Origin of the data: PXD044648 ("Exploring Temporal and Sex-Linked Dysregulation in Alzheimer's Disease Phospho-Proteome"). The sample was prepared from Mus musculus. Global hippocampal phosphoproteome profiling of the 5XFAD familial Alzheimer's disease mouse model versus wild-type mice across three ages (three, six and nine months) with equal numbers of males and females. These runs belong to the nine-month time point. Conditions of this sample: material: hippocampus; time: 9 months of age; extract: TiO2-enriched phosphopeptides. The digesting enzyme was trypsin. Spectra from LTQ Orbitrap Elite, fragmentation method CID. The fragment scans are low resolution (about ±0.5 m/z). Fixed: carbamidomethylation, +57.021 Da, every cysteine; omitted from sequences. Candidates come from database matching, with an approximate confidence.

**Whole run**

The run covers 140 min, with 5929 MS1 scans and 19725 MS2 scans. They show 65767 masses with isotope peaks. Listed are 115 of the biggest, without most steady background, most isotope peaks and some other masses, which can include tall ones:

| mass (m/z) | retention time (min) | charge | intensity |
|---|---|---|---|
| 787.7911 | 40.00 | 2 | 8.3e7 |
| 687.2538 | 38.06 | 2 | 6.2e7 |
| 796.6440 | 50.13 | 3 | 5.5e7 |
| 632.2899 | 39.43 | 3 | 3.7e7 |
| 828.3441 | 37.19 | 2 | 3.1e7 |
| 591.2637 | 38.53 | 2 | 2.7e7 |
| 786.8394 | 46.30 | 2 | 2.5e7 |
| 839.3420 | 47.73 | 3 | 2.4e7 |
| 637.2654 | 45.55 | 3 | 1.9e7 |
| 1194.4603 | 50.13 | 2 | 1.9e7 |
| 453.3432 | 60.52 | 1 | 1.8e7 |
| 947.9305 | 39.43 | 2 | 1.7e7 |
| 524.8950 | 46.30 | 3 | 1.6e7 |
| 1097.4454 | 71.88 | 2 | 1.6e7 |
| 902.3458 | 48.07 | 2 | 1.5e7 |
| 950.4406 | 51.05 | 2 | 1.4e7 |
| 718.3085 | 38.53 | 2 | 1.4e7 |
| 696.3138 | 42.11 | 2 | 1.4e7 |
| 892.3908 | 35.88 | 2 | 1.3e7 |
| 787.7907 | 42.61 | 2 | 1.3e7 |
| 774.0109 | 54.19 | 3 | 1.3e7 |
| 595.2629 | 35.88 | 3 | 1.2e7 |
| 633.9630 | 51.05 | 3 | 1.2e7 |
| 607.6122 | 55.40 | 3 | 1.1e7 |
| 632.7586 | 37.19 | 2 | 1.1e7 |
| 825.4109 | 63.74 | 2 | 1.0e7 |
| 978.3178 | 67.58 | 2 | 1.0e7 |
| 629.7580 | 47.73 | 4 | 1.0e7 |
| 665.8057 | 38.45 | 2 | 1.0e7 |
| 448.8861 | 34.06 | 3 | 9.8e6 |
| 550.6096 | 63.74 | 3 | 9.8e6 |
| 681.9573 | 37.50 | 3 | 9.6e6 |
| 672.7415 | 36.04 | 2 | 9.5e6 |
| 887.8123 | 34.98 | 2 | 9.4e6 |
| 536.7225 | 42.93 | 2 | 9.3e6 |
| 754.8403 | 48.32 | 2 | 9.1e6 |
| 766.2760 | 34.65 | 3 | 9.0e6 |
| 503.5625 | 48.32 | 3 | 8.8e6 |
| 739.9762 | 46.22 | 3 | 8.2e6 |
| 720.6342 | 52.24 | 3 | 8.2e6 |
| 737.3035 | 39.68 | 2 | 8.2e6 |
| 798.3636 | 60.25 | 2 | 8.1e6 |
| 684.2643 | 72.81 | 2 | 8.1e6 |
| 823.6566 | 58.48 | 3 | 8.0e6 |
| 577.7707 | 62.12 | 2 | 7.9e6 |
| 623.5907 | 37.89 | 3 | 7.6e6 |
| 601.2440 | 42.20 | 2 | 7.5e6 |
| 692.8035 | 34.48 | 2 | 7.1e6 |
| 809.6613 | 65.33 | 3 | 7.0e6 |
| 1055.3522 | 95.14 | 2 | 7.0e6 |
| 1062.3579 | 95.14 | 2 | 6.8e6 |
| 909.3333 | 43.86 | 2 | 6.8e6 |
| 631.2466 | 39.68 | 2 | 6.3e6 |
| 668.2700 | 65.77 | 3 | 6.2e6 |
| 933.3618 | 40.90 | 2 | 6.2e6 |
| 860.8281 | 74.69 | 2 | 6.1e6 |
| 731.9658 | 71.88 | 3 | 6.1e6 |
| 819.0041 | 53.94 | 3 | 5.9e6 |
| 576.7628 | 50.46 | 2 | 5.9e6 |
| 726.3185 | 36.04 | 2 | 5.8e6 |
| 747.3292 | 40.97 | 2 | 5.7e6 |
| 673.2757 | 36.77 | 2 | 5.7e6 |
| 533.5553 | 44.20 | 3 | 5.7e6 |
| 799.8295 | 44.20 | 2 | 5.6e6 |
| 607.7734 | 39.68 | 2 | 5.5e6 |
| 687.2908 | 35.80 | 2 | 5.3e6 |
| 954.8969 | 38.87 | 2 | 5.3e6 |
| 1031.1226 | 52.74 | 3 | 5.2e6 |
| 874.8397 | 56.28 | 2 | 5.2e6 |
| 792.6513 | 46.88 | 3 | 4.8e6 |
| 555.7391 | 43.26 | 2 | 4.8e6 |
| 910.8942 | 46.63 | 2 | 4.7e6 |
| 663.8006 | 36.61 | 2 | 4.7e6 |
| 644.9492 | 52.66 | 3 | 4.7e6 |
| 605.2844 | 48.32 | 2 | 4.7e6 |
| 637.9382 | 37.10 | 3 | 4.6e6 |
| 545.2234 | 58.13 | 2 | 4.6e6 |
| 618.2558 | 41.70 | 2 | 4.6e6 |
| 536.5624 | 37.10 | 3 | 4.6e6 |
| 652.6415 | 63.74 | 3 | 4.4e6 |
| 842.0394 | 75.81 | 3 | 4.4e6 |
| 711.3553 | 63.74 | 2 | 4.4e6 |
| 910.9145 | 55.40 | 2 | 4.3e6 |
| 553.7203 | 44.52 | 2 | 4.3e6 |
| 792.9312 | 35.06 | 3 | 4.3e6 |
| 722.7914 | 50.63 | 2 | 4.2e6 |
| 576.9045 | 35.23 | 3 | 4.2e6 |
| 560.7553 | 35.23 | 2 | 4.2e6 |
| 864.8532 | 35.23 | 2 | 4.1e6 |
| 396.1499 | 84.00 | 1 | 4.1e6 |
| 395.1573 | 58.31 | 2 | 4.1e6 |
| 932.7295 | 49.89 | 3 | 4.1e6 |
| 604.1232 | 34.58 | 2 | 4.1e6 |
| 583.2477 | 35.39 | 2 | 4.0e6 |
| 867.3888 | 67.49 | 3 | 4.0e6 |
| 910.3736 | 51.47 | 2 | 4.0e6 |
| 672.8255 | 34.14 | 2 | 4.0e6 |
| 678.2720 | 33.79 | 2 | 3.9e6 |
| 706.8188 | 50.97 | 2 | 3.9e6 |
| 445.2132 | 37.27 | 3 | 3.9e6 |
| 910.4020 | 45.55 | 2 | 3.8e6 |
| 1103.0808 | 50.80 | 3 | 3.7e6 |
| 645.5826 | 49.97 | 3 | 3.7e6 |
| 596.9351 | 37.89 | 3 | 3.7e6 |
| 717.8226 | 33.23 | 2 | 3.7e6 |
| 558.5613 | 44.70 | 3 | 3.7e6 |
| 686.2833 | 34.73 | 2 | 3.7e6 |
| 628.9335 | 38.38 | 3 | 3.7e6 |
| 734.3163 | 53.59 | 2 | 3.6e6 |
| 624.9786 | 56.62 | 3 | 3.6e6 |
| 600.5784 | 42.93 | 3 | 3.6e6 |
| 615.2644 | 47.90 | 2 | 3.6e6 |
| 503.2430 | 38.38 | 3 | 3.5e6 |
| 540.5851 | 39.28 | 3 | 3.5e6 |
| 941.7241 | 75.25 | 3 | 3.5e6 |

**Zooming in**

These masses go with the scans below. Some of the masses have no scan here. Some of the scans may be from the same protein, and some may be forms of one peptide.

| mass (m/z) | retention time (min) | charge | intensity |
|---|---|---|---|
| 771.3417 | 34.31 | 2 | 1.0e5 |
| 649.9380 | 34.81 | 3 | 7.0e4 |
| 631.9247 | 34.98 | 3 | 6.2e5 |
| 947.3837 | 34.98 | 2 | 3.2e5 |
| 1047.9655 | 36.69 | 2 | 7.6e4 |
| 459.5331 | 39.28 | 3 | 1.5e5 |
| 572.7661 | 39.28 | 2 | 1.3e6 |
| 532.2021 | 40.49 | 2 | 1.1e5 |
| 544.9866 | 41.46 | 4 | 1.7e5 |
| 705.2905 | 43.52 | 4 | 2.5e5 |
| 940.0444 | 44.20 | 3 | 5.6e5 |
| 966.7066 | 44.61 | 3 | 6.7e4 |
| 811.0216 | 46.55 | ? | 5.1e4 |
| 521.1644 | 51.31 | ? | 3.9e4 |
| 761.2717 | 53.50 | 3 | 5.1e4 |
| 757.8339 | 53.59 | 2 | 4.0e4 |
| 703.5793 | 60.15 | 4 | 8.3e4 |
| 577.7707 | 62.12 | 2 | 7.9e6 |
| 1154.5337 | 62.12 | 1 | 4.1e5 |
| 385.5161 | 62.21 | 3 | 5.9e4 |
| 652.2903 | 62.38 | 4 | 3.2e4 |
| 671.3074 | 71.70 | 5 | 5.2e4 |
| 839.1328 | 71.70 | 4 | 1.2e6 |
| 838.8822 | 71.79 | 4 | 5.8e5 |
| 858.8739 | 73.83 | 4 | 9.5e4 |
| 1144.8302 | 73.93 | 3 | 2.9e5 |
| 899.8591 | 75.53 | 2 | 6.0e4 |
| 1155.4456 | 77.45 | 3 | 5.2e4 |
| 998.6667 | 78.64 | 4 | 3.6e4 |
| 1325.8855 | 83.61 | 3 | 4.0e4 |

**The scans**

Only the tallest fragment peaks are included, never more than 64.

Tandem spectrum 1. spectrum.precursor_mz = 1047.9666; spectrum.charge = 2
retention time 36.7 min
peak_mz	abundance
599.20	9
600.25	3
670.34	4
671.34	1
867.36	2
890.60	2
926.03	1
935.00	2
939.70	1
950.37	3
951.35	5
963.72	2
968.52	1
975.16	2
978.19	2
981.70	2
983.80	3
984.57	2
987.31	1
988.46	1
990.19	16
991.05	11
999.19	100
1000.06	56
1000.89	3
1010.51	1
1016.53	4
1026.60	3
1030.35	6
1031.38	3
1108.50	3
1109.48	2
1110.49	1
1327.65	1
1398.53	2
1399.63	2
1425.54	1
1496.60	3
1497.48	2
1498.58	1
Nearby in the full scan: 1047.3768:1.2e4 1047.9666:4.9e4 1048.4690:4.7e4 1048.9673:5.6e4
Fragment annotation: y13 = 1496.60, b5 = 599.20, b6 = 670.34, b10 = 1108.50, y12-H3PO4 = 1327.65, y13-H3PO4 = 1398.53, precursor-H3PO4²⁺ = 999.19, b5 iso1 = 600.25, b6 iso1 = 671.34, b10 iso1 = 1109.48, y13-H3PO4 iso1 = 1399.63, y13 iso1 = 1497.48
Peptide call: VVREDAPPEDKES(+79.97)ESEAK
Match confidence: 50%
Alternatives: VVREDAPPEDKESES(+79.97)EAK (40%)
Positional isomers that this scan does not fully resolve.

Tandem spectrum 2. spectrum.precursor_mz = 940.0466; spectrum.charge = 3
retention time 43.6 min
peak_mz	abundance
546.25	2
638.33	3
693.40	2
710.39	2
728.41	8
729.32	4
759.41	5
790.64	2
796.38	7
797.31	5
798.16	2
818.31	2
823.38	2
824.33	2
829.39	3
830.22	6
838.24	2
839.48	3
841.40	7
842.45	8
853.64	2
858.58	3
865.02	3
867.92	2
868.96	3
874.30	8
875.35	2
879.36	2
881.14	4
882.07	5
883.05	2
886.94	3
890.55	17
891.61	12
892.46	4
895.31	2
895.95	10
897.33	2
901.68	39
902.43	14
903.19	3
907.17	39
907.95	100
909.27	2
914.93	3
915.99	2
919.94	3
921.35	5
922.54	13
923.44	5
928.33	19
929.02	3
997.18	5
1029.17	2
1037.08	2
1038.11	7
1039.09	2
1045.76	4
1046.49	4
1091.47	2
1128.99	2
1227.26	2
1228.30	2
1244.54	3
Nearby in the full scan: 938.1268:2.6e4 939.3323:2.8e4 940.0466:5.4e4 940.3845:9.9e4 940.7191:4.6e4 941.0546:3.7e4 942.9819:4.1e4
Fragment annotation: y6 = 728.41, y14²⁺ = 796.38, y18²⁺ = 1038.11, y24³⁺ = 901.68, b8 = 841.40, y24-H2O³⁺ = 895.95, b19-H3PO4²⁺ = 997.18, a9 = 928.33, precursor-H3PO4³⁺ = 907.17, y6 iso1 = 729.32
Peptide call: DTDSTGS(+79.97)PDRDGMQPSPHEPPYHSK
Match confidence: 40%
Alternatives: DTDS(+79.97)TGSPDRDGMQPSPHEPPYHSK (25%); DT(+79.97)DSTGSPDRDGMQPSPHEPPYHSK (10%); DTDST(+79.97)GSPDRDGMQPSPHEPPYHSK (10%)
Positional isomers that this scan does not fully resolve.

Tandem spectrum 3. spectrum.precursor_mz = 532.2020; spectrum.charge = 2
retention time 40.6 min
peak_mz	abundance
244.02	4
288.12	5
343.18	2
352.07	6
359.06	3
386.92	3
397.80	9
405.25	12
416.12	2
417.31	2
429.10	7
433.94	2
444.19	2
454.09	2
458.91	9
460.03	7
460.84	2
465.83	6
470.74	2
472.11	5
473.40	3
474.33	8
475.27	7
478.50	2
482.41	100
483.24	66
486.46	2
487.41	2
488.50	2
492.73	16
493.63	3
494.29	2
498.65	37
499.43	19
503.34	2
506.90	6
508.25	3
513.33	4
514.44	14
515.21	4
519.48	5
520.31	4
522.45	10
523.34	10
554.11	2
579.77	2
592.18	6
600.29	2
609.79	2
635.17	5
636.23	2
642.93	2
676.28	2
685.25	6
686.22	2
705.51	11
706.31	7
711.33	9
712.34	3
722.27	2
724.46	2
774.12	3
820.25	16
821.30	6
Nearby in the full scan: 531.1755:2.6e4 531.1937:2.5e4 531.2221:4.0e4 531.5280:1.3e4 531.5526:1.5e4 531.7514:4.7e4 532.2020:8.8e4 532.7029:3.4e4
Fragment annotation: y3 = 429.10, y4 = 592.18, y5 = 705.51, y6 = 820.25, b3 = 359.06, b4 = 472.11, b5 = 635.17, y4-H3PO4 = 494.29, y6-H3PO4 = 722.27, b4-H2O = 454.09, precursor-H2O²⁺ = 523.34, b5 iso1 = 636.23, y6 iso1 = 821.30
Peptide call: DQDLYS(+79.97)DK
Match confidence: 75%

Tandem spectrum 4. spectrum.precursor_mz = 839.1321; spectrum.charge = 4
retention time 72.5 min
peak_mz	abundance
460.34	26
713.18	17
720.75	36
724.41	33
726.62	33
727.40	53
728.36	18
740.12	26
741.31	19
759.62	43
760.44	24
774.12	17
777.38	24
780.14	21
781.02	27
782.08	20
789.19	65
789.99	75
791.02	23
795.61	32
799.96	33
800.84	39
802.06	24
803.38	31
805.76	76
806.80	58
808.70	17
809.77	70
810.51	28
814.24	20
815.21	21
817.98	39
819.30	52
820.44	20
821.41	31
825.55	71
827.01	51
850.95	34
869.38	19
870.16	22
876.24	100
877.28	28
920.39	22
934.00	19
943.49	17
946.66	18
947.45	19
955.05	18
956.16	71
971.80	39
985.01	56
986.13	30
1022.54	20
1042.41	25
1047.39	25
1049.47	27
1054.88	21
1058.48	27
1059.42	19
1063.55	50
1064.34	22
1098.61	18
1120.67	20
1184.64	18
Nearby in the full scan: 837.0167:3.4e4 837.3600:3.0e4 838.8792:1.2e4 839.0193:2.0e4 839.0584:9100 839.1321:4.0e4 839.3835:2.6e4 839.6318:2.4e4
Fragment annotation: y6 = 727.40, y8 = 943.49, y9 = 1058.48, y15²⁺ = 827.01, b8 = 789.19, b9 = 876.24, b15²⁺ = 815.21, b16²⁺ = 850.95, b18²⁺ = 956.16, b20²⁺ = 1054.88, b21²⁺ = 1098.61, b21-H3PO4²⁺ = 1049.47, y6 iso1 = 728.36, b9 iso1 = 877.28, y9 iso1 = 1059.42
Peptide call: LDGETASDSES(+79.97)RAETAPLPTSVDDTPEVLNR via the M+1 peak
Match confidence: 35%
Alternatives: LDGETASDS(+79.97)ESRAETAPLPTSVDDTPEVLNR via the M+1 peak (20%); LDGETAS(+79.97)DSESRAETAPLPTSVDDTPEVLNR via the M+1 peak (15%); LDGET(+79.97)ASDSESRAETAPLPTSVDDTPEVLNR via the M+1 peak (10%)
Positional isomers that this scan does not fully resolve.

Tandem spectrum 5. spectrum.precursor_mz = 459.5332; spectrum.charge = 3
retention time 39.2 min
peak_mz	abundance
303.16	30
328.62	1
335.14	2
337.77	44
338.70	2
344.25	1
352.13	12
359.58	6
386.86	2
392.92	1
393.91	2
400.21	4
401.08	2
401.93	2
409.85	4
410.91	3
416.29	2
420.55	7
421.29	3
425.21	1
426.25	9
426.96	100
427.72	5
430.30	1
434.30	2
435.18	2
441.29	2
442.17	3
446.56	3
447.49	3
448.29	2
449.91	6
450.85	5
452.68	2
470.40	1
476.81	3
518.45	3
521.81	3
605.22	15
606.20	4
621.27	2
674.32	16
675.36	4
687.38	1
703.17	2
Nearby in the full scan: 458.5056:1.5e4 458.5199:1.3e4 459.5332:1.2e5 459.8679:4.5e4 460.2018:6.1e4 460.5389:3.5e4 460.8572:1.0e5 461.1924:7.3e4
Fragment annotation: y6 = 674.32, y6²⁺ = 337.77, b8²⁺ = 521.81, b5-H3PO4 = 605.22, b5-H3PO4²⁺ = 303.16, b5²⁺ or b6-H3PO4²⁺ = 352.13, precursor-H3PO4³⁺ = 426.96, b5-H3PO4 iso1 = 606.20, y6 iso1 = 675.36
Peptide call: RS(+79.97)T(+79.97)PTPELTSK
Match confidence: 40%
Alternatives: RST(+79.97)PT(+79.97)PELTSK (35%); RS(+79.97)TPT(+79.97)PELTSK (15%)
Positional isomers that this scan does not fully resolve.

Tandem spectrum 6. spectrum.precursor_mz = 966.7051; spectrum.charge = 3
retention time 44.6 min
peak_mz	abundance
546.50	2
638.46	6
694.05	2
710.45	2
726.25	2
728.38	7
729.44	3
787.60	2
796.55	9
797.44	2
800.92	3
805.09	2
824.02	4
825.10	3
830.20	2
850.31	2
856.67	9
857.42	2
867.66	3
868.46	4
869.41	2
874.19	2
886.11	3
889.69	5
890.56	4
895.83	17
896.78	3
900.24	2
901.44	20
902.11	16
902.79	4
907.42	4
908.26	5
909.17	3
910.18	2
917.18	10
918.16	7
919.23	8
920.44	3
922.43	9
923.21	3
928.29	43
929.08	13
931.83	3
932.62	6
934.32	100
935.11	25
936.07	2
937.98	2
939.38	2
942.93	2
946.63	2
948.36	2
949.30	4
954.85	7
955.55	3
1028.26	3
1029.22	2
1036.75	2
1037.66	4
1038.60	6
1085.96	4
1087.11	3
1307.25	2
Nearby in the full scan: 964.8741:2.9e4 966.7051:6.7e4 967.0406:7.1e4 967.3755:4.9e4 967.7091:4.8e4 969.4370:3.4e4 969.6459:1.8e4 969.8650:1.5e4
Fragment annotation: y6 = 728.38, y7 = 857.42, y14²⁺ = 796.55, y24³⁺ = 928.29, y22³⁺ or b23-H3PO4³⁺ = 856.67, precursor-H3PO4³⁺ = 934.32, y6 iso1 = 729.44
Peptide call: DTDS(+79.97)TGS(+79.97)PDRDGMQPSPHEPPYHSK
Match confidence: 30%
Alternatives: DT(+79.97)DSTGS(+79.97)PDRDGMQPSPHEPPYHSK (20%); DTDST(+79.97)GS(+79.97)PDRDGMQPSPHEPPYHSK (10%); DT(+79.97)DS(+79.97)TGSPDRDGMQPSPHEPPYHSK (5%)
Positional isomers that this scan does not fully resolve.

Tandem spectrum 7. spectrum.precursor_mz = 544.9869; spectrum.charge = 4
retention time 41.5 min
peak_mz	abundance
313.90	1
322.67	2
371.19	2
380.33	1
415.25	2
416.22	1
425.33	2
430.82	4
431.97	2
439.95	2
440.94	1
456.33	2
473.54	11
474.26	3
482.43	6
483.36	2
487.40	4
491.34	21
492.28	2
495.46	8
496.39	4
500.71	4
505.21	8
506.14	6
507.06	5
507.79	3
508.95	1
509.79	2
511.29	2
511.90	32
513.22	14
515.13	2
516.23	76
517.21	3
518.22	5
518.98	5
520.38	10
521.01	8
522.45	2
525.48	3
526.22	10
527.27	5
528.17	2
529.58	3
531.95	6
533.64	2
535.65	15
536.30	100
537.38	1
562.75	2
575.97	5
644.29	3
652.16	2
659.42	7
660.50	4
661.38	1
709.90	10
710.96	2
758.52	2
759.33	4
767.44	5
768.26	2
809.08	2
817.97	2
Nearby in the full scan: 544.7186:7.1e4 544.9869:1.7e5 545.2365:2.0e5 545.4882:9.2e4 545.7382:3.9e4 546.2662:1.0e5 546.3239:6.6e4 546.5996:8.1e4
Fragment annotation: y3 = 425.33, y12²⁺ = 709.90, y12³⁺ = 473.54, y13²⁺ = 767.44, y13³⁺ = 511.90, y14²⁺ = 817.97, b3 = 415.25, b5 = 644.29, y14-H3PO4³⁺ = 513.22, b4-NH3 = 526.22, b4-NH3 iso1 = 527.27
Peptide call: REEQTDTSDGES(+79.97)VTHHIR
Match confidence: 55%
Alternatives: REEQTDTSDGESVT(+79.97)HHIR (30%); REEQTDTS(+79.97)DGESVTHHIR (10%)
Positional isomers that this scan does not fully resolve.

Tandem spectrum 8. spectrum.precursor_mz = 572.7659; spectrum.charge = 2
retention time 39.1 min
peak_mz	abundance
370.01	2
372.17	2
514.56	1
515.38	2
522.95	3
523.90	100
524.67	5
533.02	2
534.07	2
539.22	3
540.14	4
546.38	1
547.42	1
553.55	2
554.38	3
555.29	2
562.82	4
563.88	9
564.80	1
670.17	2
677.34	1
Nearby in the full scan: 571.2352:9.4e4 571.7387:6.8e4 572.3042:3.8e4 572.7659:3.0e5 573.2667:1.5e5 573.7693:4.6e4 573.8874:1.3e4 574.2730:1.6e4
Fragment annotation: precursor-H3PO4²⁺ = 523.90, precursor-H2O²⁺ = 563.88
Peptide call: RSGS(+79.97)FQGAVR
Match confidence: 35%
Alternatives: RS(+79.97)GSFQGAVR (25%)
Positional isomers that this scan does not fully resolve.

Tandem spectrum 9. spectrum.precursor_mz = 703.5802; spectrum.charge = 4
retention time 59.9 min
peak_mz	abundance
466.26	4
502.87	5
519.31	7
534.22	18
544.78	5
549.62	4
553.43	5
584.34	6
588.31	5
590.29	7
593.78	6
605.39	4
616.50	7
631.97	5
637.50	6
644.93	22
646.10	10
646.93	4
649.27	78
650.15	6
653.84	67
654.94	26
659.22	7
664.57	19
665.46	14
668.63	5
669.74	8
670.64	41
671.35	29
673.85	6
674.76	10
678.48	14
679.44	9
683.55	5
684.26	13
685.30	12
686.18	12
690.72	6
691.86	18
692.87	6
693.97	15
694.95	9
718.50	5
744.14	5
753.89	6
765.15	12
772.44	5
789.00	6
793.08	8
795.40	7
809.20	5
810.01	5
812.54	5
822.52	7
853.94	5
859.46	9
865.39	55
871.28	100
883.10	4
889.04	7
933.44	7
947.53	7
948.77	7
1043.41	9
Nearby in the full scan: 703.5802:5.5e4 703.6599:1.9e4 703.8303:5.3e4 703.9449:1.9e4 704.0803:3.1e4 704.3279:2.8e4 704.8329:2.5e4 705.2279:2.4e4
Fragment annotation: y5 = 519.31, y6 = 590.29, y25³⁺ = 871.28
Peptide call: TVPAT(+79.97)PPRTGS(+79.97)PLTVATGNDQAATEAK
Match confidence: 25%
Alternatives: TVPATPPRTGS(+79.97)PLT(+79.97)VATGNDQAATEAK (15%); T(+79.97)VPATPPRTGS(+79.97)PLTVATGNDQAATEAK (15%); T(+79.97)VPAT(+79.97)PPRTGSPLTVATGNDQAATEAK (5%)
Positional isomers that this scan does not fully resolve.

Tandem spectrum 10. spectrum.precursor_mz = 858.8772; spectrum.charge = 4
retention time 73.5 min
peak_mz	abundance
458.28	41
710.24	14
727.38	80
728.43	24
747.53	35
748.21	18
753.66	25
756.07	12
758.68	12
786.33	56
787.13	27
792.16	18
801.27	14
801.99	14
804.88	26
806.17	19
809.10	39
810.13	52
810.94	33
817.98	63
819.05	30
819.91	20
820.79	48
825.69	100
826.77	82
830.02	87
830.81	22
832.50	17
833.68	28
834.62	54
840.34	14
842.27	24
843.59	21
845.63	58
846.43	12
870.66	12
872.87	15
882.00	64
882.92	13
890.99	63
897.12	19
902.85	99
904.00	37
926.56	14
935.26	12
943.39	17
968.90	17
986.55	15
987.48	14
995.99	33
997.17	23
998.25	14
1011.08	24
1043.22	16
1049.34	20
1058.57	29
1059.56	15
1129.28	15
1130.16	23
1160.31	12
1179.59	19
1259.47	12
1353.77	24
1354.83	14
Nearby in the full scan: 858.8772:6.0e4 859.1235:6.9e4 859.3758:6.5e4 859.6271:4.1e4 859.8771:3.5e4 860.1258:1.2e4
Fragment annotation: y6 = 727.38, y8 = 943.39, y9 = 1058.57, b14²⁺ = 804.88, b16²⁺ = 890.99, b18²⁺ = 995.99, b25²⁺ = 1353.77, b14-H3PO4²⁺ = 756.07, b16-H2O²⁺ = 882.00, precursor-H3PO4⁴⁺ = 834.62, y6 iso1 = 728.43, y9 iso1 = 1059.56
Peptide call: LDGETAS(+79.97)DSES(+79.97)RAETAPLPTSVDDTPEVLNR
Match confidence: 20%
Alternatives: LDGETAS(+79.97)DS(+79.97)ESRAETAPLPTSVDDTPEVLNR (15%); LDGET(+79.97)ASDSES(+79.97)RAETAPLPTSVDDTPEVLNR (10%); LDGETASDS(+79.97)ES(+79.97)RAETAPLPTSVDDTPEVLNR (10%)
Positional isomers that this scan does not fully resolve.

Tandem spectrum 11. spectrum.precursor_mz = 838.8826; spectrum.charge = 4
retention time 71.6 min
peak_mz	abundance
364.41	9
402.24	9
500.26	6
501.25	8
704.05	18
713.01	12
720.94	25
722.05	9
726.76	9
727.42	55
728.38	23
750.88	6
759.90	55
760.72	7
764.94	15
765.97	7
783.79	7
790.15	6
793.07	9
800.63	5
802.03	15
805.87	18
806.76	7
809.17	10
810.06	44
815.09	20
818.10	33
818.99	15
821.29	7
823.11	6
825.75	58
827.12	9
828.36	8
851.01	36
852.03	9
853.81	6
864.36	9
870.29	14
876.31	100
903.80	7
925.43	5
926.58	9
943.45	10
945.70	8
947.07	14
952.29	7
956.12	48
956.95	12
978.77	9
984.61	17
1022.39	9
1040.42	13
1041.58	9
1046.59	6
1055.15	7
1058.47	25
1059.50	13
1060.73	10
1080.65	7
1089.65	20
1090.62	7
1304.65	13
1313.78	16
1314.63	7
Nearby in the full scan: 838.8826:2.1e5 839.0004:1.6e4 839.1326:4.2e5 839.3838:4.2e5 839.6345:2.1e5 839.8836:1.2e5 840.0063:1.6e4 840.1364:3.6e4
Fragment annotation: y3 = 402.24, y4 = 501.25, y6 = 727.42, y6²⁺ = 364.41, y8 = 943.45, y9 = 1058.47, y15²⁺ = 827.12, y30³⁺ = 1080.65, b9 = 876.31, b14²⁺ = 764.94, b16²⁺ = 851.01, b18²⁺ = 956.12, b20²⁺ = 1055.15, b25²⁺ = 1313.78, y8-H2O = 925.43, y9-H2O = 1040.42, y15-H2O²⁺ = 818.10, y21-H3PO4³⁺ = 750.88, b16-H3PO4²⁺ = 802.03, b21-H2O²⁺ = 1089.65, b25-H2O²⁺ = 1304.65, y6 iso1 = 728.38, y9-H2O iso1 = 1041.58, y9 iso1 = 1059.50
Peptide call: LDGETASDSES(+79.97)RAETAPLPTSVDDTPEVLNR
Match confidence: 35%
Alternatives: LDGETAS(+79.97)DSESRAETAPLPTSVDDTPEVLNR (25%); LDGET(+79.97)ASDSESRAETAPLPTSVDDTPEVLNR (15%); LDGETASDS(+79.97)ESRAETAPLPTSVDDTPEVLNR (15%)
Positional isomers that this scan does not fully resolve.

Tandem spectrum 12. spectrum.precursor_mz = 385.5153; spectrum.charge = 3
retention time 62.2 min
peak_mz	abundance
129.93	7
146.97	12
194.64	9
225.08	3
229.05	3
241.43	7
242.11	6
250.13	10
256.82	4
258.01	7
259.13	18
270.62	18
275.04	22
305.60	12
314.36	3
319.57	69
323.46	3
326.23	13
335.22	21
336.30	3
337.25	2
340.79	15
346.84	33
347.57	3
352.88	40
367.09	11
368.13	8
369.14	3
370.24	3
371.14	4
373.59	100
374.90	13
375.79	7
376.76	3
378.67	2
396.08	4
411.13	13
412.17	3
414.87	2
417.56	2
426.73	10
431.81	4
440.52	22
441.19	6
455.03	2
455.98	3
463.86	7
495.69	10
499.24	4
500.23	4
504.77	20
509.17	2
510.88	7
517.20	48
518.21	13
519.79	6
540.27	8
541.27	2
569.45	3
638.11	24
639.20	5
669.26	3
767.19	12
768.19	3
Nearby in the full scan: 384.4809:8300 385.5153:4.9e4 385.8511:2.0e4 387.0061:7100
Fragment annotation: y1 = 146.97, y2 = 275.04, y3²⁺ = 194.64, y4 = 517.20, y4²⁺ = 259.13, b2 = 229.05, b3 = 396.08, b4 = 509.17, b5 = 638.11, b5²⁺ = 319.57, b6 = 767.19, b7²⁺ = 440.52, b8²⁺ = 504.77, y1-NH3 = 129.93, y2-NH3 = 258.01, y4-H2O²⁺ = 250.13, b4-H3PO4 = 411.13, b5-H3PO4²⁺ = 270.62, b6-H3PO4 = 669.26, b6-H3PO4²⁺ = 335.22, b8-H2O²⁺ = 495.69, precursor-H3PO4³⁺ = 352.88, b4-H3PO4 iso1 = 412.17, y4 iso1 = 518.21, b5 iso1 = 639.20, b6 iso1 = 768.19
Peptide call: DLS(+79.97)LEEIQK
Match confidence: 99%

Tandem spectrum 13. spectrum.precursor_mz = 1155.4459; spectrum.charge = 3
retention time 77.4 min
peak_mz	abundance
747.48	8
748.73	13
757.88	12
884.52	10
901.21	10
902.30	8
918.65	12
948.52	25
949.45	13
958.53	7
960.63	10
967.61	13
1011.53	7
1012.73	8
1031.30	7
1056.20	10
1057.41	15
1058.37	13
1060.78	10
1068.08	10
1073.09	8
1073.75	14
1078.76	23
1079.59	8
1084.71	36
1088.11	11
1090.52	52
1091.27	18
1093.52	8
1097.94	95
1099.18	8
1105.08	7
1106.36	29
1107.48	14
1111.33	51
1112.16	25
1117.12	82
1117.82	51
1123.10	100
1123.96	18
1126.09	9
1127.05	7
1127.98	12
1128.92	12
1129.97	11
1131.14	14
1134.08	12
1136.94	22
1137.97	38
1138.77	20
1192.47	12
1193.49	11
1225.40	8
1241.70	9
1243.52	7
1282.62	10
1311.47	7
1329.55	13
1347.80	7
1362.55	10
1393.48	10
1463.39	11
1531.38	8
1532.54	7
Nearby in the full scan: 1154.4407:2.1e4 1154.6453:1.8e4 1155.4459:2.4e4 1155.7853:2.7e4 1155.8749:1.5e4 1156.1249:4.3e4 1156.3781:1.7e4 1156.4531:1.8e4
Fragment annotation: y7 = 747.48, y10 = 948.52, y12 = 1192.47, y17²⁺ = 967.61, y19²⁺ = 1117.12, y23²⁺ = 1282.62, b7 = 901.21, y17-H3PO4²⁺ = 918.65, y18-H3PO4²⁺ = 1011.53, y25-H3PO4²⁺ = 1362.55, b18-H3PO4²⁺ = 1088.11, b18-H2O²⁺ = 1127.98, b18²⁺ or y20-H2O²⁺ = 1136.94, precursor-H3PO4³⁺ = 1123.10, y10 iso1 = 949.45, y12 iso1 = 1193.49
Peptide call: QDRENEEGDTGNWYS(+79.97)S(+79.97)DEDEGGSSVTSILK
Match confidence: 40%
Alternatives: QDRENEEGDTGNWY(+79.97)S(+79.97)SDEDEGGSSVTSILK (10%); QDRENEEGDTGNWY(+79.97)SS(+79.97)DEDEGGSSVTSILK (10%); QDRENEEGDT(+79.97)GNWYS(+79.97)SDEDEGGSSVTSILK (10%)
Positional isomers that this scan does not fully resolve.

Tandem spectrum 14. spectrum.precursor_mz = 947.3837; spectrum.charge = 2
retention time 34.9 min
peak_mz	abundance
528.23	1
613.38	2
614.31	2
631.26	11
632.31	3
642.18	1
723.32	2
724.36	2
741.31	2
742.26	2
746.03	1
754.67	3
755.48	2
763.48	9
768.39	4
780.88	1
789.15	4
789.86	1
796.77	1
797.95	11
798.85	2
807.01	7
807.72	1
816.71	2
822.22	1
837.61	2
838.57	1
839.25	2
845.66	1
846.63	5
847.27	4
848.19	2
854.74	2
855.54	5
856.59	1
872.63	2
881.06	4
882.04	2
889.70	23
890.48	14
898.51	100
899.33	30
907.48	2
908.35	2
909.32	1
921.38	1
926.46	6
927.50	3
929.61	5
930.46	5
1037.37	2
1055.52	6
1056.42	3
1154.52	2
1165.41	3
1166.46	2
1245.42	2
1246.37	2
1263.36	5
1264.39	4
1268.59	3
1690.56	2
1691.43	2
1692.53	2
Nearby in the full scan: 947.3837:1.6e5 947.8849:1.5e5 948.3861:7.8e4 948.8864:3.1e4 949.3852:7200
Fragment annotation: y6 = 631.26, y7 = 768.39, y9 = 926.46, y10 = 1055.52, y12 = 1268.59, y14²⁺ = 763.48, b7 = 839.25, b11 = 1263.36, b15 = 1690.56, y6-H2O = 613.38, y15-H3PO4²⁺ = 797.95, b5-H3PO4 = 528.23, b6-H3PO4 = 642.18, b6-NH3 = 723.32, b7-H3PO4 = 741.31, b11-H3PO4 = 1165.41, precursor-H3PO4²⁺ = 898.51, y6 iso1 = 632.31, y9 iso1 = 927.50, y10 iso1 = 1056.42, b11-H3PO4 iso1 = 1166.46, b11 iso1 = 1264.39, b15 iso1 = 1691.43
Peptide call: SNS(+79.97)QENVEASHPSQDGK
Match confidence: 95%

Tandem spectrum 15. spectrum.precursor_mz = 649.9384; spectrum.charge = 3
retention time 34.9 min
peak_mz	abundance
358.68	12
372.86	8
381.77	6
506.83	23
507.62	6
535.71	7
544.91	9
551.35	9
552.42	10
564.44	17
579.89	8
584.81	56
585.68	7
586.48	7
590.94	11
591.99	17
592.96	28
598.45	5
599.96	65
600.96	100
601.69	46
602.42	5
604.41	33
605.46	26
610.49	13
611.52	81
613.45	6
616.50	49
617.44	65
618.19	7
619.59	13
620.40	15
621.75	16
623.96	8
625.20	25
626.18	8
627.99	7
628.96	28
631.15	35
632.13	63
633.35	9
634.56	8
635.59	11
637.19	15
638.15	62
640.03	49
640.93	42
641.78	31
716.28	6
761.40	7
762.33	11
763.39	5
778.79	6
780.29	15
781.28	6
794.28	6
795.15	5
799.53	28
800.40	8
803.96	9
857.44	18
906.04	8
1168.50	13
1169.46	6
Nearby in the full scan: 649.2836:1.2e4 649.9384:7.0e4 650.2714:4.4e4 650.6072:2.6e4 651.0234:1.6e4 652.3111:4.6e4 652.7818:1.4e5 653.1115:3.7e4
Fragment annotation: y6 = 716.28, y6²⁺ = 358.68, y10 = 1168.50, y10²⁺ = 584.81, y11²⁺ = 635.59, y16²⁺ = 857.44, y17²⁺ = 906.04, y17³⁺ = 604.41, b8 = 780.29, b17³⁺ = 601.69, y6-H3PO4 = 618.19, y10-H3PO4²⁺ = 535.71, b8-H2O = 762.33, b16-H3PO4²⁺ = 803.96, b13-H3PO4²⁺ or b12²⁺ = 616.50, precursor-H3PO4³⁺ = 617.44, b8 iso1 = 781.28, y10 iso1 = 1169.46
Peptide call: HPASAQSTPSST(+79.97)PHAS(+79.97)PK
Match confidence: 45%
Alternatives: HPASAQSTPS(+79.97)STPHAS(+79.97)PK (30%); HPASAQSTPSS(+79.97)TPHAS(+79.97)PK (20%)
Positional isomers that this scan does not fully resolve.

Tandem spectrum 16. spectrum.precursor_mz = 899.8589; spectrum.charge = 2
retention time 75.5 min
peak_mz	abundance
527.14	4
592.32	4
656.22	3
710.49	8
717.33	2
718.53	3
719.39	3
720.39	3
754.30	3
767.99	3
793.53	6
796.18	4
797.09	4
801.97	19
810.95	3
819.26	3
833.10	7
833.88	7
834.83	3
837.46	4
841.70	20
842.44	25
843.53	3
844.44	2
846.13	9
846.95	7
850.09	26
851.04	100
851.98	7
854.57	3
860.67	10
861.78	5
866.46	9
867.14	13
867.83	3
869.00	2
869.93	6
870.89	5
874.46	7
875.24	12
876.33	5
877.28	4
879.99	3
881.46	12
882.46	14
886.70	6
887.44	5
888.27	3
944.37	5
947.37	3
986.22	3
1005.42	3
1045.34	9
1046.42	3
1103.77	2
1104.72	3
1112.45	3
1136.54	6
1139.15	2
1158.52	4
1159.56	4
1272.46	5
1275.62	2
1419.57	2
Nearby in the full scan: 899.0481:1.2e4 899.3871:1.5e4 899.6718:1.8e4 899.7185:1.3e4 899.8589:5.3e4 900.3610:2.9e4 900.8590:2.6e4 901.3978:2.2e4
Fragment annotation: y5 = 592.32, y6 = 720.39, y7 = 887.44, y8 = 944.37, y9 = 1045.34, y10 = 1158.52, y11 = 1272.46, y12 = 1419.57, y12²⁺ = 710.49, b4 = 527.14, b6 = 754.30, y9-H3PO4 = 947.37, b6-H3PO4 = 656.22, precursor-H3PO4²⁺ = 851.04, y7 iso1 = 888.27, y9 iso1 = 1046.42
Peptide call: S(+79.97)PDFNLTGS(+79.97)QSNMLK
Match confidence: 90%

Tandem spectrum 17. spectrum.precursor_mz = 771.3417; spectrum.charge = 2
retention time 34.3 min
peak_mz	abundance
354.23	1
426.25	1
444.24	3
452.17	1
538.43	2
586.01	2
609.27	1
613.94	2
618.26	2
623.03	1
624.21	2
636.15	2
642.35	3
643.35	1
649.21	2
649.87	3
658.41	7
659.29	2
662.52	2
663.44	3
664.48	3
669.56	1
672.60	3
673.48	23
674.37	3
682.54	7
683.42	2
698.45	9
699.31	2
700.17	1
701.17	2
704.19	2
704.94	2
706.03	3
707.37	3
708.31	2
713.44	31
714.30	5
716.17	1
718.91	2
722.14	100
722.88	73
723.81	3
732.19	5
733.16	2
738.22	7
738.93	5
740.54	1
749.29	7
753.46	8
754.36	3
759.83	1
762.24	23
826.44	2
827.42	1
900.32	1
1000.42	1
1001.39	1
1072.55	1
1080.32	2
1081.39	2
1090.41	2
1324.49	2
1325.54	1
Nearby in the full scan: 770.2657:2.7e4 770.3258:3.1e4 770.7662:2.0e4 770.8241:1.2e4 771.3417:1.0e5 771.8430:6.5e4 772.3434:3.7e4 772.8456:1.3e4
Fragment annotation: y4 = 444.24, y6 = 642.35, y8 = 826.44, y10 = 1090.41, y12²⁺ = 707.37, y6-H2O = 624.21, y12-H3PO4²⁺ = 658.41, b3-H3PO4 = 354.23, b5-H3PO4 = 618.26, b9-H3PO4 = 1000.42, precursor-H3PO4²⁺ = 722.14, precursor-H2O²⁺ = 762.24, y6 iso1 = 643.35, y8 iso1 = 827.42
Peptide call: KRS(+79.97)PS(+79.97)PSPTPEAK
Match confidence: 80%
Alternatives: KRS(+79.97)PSPS(+79.97)PTPEAK (15%)
Positional isomers that this scan does not fully resolve.

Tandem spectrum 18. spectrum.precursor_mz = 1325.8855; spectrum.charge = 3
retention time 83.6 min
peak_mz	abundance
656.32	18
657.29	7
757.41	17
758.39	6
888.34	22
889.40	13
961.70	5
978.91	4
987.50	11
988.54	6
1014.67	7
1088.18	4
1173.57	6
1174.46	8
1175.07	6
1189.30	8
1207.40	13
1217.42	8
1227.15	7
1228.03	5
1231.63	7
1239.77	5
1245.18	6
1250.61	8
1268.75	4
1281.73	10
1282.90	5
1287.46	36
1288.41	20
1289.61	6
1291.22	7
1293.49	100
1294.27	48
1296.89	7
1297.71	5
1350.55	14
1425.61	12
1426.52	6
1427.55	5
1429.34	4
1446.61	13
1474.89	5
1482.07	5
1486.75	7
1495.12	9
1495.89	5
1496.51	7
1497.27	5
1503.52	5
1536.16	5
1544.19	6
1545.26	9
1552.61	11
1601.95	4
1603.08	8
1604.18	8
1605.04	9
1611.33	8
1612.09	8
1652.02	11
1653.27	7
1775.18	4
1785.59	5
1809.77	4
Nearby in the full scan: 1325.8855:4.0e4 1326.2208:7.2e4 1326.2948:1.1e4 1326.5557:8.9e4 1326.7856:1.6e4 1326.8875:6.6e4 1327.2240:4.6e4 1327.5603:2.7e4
Fragment annotation: y6 = 656.32, y7 = 757.41, y8 = 888.34, y9 = 987.50, y12 = 1287.46, y16 = 1785.59, y28²⁺ = 1605.04, y32²⁺ = 1809.77, b12 = 1425.61, b17²⁺ = 978.91, b26²⁺ = 1495.12, y23-H3PO4²⁺ = 1227.15, b22-H3PO4²⁺ = 1231.63, b29-NH3²⁺ or b29-H2O²⁺ = 1652.02, precursor-H3PO4³⁺ = 1293.49, y6 iso1 = 657.29, y7 iso1 = 758.39, y8 iso1 = 889.40, y9 iso1 = 988.54, y12 iso1 = 1288.41, b12 iso1 = 1426.52
Peptide call: IDEPNTPYHNMIGDDEDAYS(+79.97)DSEGNEVMTPDILAK
Match confidence: 45%
Alternatives: IDEPNT(+79.97)PYHNMIGDDEDAYSDSEGNEVMTPDILAK (25%); IDEPNTPYHNMIGDDEDAYSDS(+79.97)EGNEVMTPDILAK (10%)
Positional isomers that this scan does not fully resolve.

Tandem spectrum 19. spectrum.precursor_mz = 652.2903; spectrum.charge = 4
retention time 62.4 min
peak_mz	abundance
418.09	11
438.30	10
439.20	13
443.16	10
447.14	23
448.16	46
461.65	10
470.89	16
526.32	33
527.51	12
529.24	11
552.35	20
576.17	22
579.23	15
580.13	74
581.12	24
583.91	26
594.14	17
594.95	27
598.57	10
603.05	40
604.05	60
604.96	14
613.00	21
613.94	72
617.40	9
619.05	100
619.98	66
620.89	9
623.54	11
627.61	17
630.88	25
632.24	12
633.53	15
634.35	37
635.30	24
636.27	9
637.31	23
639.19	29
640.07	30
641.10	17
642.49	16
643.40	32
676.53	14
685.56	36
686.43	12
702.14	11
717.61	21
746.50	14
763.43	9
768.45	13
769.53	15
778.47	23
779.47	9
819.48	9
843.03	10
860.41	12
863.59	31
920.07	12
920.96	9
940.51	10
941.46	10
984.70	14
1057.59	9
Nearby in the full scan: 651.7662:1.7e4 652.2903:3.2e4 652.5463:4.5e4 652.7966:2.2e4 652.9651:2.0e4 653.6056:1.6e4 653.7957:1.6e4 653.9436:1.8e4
Fragment annotation: y3 = 439.20, y4 = 552.35, y5 = 639.19, y6 = 768.45, y11²⁺ = 685.56, y13²⁺ = 778.47, y14²⁺ = 843.03, b4 = 438.30, b9²⁺ = 526.32, b10²⁺ = 583.91, b11²⁺ = 619.05, b15²⁺ = 863.59, b16²⁺ = 920.07, b16³⁺ = 613.94, b17²⁺ = 984.70
Peptide call: RPLAPEEEEDAGCRDLESLS(+79.97)PR
Match confidence: 90%

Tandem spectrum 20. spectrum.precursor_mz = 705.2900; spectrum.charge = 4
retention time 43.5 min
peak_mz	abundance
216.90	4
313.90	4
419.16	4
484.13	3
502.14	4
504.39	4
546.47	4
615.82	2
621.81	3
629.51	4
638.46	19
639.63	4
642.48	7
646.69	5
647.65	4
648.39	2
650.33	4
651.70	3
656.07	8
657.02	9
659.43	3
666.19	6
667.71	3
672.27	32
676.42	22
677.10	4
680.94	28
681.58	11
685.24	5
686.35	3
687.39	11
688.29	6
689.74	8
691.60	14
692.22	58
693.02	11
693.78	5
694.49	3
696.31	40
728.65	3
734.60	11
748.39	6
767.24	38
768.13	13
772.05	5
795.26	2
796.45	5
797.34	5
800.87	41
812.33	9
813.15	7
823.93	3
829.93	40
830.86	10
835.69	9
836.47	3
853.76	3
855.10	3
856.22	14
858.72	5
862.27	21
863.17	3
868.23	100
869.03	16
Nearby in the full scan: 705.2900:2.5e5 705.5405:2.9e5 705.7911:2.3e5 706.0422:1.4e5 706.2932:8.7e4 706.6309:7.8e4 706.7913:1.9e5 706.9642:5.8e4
Fragment annotation: y11²⁺ = 638.46, y14²⁺ = 796.45, y20³⁺ = 767.24, y21³⁺ = 800.87, y23³⁺ = 868.23, b4 = 419.16, b5-H2O = 502.14, b13-H3PO4²⁺ = 659.43, y22³⁺ or b23-H3PO4³⁺ = 829.93, precursor-H3PO4⁴⁺ = 680.94
Peptide call: DTDSTGS(+79.97)PDRDGMQPSPHEPPYHSK
Match confidence: 65%
Alternatives: DTDST(+79.97)GSPDRDGMQPSPHEPPYHSK (15%); DTDS(+79.97)TGSPDRDGMQPSPHEPPYHSK (10%)
Positional isomers that this scan does not fully resolve.

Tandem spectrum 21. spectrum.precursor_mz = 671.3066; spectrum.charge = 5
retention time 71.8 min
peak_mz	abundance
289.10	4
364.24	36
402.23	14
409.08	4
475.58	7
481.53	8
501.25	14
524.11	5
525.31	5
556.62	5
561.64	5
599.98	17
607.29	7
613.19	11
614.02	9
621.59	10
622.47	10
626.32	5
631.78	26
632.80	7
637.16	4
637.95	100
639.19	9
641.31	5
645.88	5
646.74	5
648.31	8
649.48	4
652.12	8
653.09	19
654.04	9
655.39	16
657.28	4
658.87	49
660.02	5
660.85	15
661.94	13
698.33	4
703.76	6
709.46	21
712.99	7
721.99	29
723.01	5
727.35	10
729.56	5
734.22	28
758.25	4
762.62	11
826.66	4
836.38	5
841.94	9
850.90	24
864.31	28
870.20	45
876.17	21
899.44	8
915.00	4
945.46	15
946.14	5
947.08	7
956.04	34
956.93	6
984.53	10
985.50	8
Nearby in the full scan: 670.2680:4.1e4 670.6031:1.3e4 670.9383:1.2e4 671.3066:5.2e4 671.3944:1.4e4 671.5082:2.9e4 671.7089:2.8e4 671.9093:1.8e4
Fragment annotation: y2 = 289.10, y3 = 402.23, y4 = 501.25, y6 = 727.35, y6²⁺ = 364.24, b9 = 876.17, b16²⁺ = 850.90, b17²⁺ = 899.44, b18²⁺ = 956.04, y5-NH3 = 613.19, b16-H2O²⁺ = 841.94, y13²⁺ or y20-H2O³⁺ = 721.99
Peptide call: LDGETASDSES(+79.97)RAETAPLPTSVDDTPEVLNR
Match confidence: 40%
Alternatives: LDGETASDSESRAET(+79.97)APLPTSVDDTPEVLNR (20%); LDGETAS(+79.97)DSESRAETAPLPTSVDDTPEVLNR (10%); LDGETASDS(+79.97)ESRAETAPLPTSVDDTPEVLNR (10%)
Positional isomers that this scan does not fully resolve.

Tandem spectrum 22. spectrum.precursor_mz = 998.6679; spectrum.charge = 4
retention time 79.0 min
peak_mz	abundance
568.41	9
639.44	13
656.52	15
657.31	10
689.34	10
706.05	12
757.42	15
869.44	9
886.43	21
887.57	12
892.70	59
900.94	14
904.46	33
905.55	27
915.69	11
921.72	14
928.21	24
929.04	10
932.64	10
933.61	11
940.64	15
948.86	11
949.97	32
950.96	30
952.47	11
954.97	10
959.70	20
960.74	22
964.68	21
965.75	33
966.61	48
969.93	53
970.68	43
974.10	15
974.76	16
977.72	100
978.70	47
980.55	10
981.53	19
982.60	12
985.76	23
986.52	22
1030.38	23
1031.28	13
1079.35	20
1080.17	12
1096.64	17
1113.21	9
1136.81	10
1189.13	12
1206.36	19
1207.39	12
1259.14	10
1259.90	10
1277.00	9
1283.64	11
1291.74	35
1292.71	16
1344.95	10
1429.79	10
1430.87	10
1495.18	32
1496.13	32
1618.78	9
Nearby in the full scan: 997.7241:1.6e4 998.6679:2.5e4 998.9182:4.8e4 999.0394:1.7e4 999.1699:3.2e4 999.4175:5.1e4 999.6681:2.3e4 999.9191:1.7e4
Fragment annotation: y6 = 656.52, y7 = 757.42, y8 = 904.46, b23²⁺ = 1344.95, b25²⁺ = 1430.87, b26²⁺ = 1495.18, y6-NH3 = 639.44, y8-H2O = 886.43, y24-H2O²⁺ = 1291.74, b17-H3PO4²⁺ = 969.93, y8-H2O iso1 = 887.57
Peptide call: IDEPNT(+79.97)PYHNMIGDDEDAYSDSEGNEVM(+15.99)TPDILAK
Match confidence: 20%
Alternatives: IDEPNTPYHNMIGDDEDAYS(+79.97)DSEGNEVM(+15.99)TPDILAK (15%); IDEPNTPYHNMIGDDEDAYSDS(+79.97)EGNEVM(+15.99)TPDILAK (10%); IDEPNTPYHNMIGDDEDAY(+79.97)SDSEGNEVM(+15.99)TPDILAK (10%)
Positional isomers that this scan does not fully resolve.

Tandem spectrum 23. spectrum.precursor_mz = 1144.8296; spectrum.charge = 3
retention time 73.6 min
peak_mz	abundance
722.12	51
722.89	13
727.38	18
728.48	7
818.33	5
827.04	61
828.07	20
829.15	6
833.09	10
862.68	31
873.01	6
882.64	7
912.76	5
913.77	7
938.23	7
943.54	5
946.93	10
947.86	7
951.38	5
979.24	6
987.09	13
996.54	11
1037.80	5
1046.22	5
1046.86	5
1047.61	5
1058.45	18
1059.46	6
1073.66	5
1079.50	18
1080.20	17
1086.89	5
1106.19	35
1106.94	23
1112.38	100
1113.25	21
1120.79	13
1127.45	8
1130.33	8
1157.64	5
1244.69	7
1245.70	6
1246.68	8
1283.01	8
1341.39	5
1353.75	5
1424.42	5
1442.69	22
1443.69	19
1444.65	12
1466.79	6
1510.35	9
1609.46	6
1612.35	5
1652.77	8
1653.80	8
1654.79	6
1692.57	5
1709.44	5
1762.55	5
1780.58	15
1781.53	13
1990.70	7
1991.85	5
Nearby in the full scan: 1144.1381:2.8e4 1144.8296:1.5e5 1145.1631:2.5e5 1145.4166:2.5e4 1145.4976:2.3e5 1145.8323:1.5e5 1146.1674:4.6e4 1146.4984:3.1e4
Fragment annotation: y6 = 727.38, y9 = 1058.45, y10 = 1157.64, y11 = 1244.69, y13 = 1442.69, y15 = 1652.77, y15²⁺ = 827.04, y16²⁺ = 862.68, y23²⁺ = 1283.01, b15 = 1709.44, b16 = 1780.58, b18 = 1990.70, b9-H2O = 938.23, b15-NH3 = 1692.57, b16-H2O = 1762.55, b18-H3PO4²⁺ = 946.93, b18-H2O²⁺ = 987.09, b20-H3PO4²⁺ = 1046.22, precursor-H3PO4³⁺ = 1112.38, y6 iso1 = 728.48, y9 iso1 = 1059.46, y13 iso1 = 1443.69, y15 iso1 = 1653.80, b16 iso1 = 1781.53, b18 iso1 = 1991.85
Peptide call: LDGETAS(+79.97)DSES(+79.97)RAETAPLPTSVDDTPEVLNR
Match confidence: 20%
Alternatives: LDGET(+79.97)ASDSES(+79.97)RAETAPLPTSVDDTPEVLNR (20%); LDGETAS(+79.97)DS(+79.97)ESRAETAPLPTSVDDTPEVLNR (15%); LDGET(+79.97)ASDS(+79.97)ESRAETAPLPTSVDDTPEVLNR (15%)
Positional isomers that this scan does not fully resolve.

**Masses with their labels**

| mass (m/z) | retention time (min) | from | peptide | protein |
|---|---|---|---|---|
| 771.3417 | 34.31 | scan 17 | KRS(+79.97)PS(+79.97)PSPTPEAK (site uncertain) | Smarcc2 |
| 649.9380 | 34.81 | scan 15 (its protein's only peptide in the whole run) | HPASAQSTPSST(+79.97)PHAS(+79.97)PK (site uncertain) | P33monox (rests on one peptide) |
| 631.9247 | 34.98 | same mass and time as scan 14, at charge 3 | SNS(+79.97)QENVEASHPSQDGK | Apba1 |
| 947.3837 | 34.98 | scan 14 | SNS(+79.97)QENVEASHPSQDGK | Apba1 |
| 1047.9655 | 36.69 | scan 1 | VVREDAPPEDKES(+79.97)ESEAK (site uncertain) | Cds2 |
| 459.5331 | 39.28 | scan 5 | RS(+79.97)T(+79.97)PTPELTSK (site uncertain) | Sgip1 |
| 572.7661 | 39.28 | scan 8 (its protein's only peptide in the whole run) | RSGS(+79.97)FQGAVR (only a guess) | Atp2b3, if the peptide is right (rests on one peptide) |
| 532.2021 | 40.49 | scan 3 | DQDLYS(+79.97)DK (uncertain) | Osbpl8, if the peptide is right |
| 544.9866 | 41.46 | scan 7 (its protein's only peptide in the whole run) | REEQTDTSDGES(+79.97)VTHHIR (site uncertain) | Gnl1 (rests on one peptide) |
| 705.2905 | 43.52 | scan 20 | DTDSTGS(+79.97)PDRDGMQPSPHEPPYHSK (site uncertain) | Sgip1 |
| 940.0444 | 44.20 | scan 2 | DTDSTGS(+79.97)PDRDGMQPSPHEPPYHSK (site uncertain) | Sgip1 |
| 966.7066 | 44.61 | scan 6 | DTDS(+79.97)TGS(+79.97)PDRDGMQPSPHEPPYHSK (only a guess) | Sgip1, if the peptide is right |
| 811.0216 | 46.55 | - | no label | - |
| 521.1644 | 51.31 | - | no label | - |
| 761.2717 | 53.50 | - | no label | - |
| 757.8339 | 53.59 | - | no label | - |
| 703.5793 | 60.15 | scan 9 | TVPAT(+79.97)PPRTGS(+79.97)PLTVATGNDQAATEAK (only a guess) | Sgip1, if the peptide is right |
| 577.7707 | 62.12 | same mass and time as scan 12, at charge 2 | DLS(+79.97)LEEIQK | Stmn1 (or a close relative) |
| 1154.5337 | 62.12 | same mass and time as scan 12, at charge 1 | DLS(+79.97)LEEIQK | Stmn1 (or a close relative) |
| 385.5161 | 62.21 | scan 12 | DLS(+79.97)LEEIQK | Stmn1 (or a close relative) |
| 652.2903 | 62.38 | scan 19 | RPLAPEEEEDAGCRDLESLS(+79.97)PR | Fam131b |
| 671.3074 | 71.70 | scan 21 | LDGETASDSES(+79.97)RAETAPLPTSVDDTPEVLNR (only a guess) | Cds2, if the peptide is right |
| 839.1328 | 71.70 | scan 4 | LDGETASDSES(+79.97)RAETAPLPTSVDDTPEVLNR via the M+1 peak (site uncertain) | Cds2 |
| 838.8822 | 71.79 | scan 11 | LDGETASDSES(+79.97)RAETAPLPTSVDDTPEVLNR (site uncertain) | Cds2 |
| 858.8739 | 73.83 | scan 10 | LDGETAS(+79.97)DSES(+79.97)RAETAPLPTSVDDTPEVLNR (only a guess) | Cds2, if the peptide is right |
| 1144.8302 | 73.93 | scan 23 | LDGETAS(+79.97)DSES(+79.97)RAETAPLPTSVDDTPEVLNR (only a guess) | Cds2, if the peptide is right |
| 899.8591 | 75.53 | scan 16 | S(+79.97)PDFNLTGS(+79.97)QSNMLK | Grin2a |
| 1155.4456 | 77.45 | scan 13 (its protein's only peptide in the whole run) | QDRENEEGDTGNWYS(+79.97)S(+79.97)DEDEGGSSVTSILK (only a guess) | Zc3h4, if the peptide is right (rests on one peptide) |
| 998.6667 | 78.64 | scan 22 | IDEPNT(+79.97)PYHNMIGDDEDAYSDSEGNEVM(+15.99)TPDILAK (only a guess) | Ppp1r2, if the peptide is right |
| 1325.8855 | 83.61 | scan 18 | IDEPNTPYHNMIGDDEDAYS(+79.97)DSEGNEVMTPDILAK (site uncertain) | Ppp1r2 |

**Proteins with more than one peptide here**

- Scans 1, 4 and 11: 2 peptides of Phosphatidate cytidylyltransferase 2 (Cds2, Q99L43). These scans cover residues 8-56 of its 444 residues. Scans 10, 21 and 23 may belong here too.
- Scans 2, 5 and 20: 2 peptides of SH3-containing GRB2-like protein 3-interacting protein 1 (Sgip1, Q8VD37). These scans cover residues 21-45 and 178-188 of its 806 residues. Scans 6 and 9 may belong here too.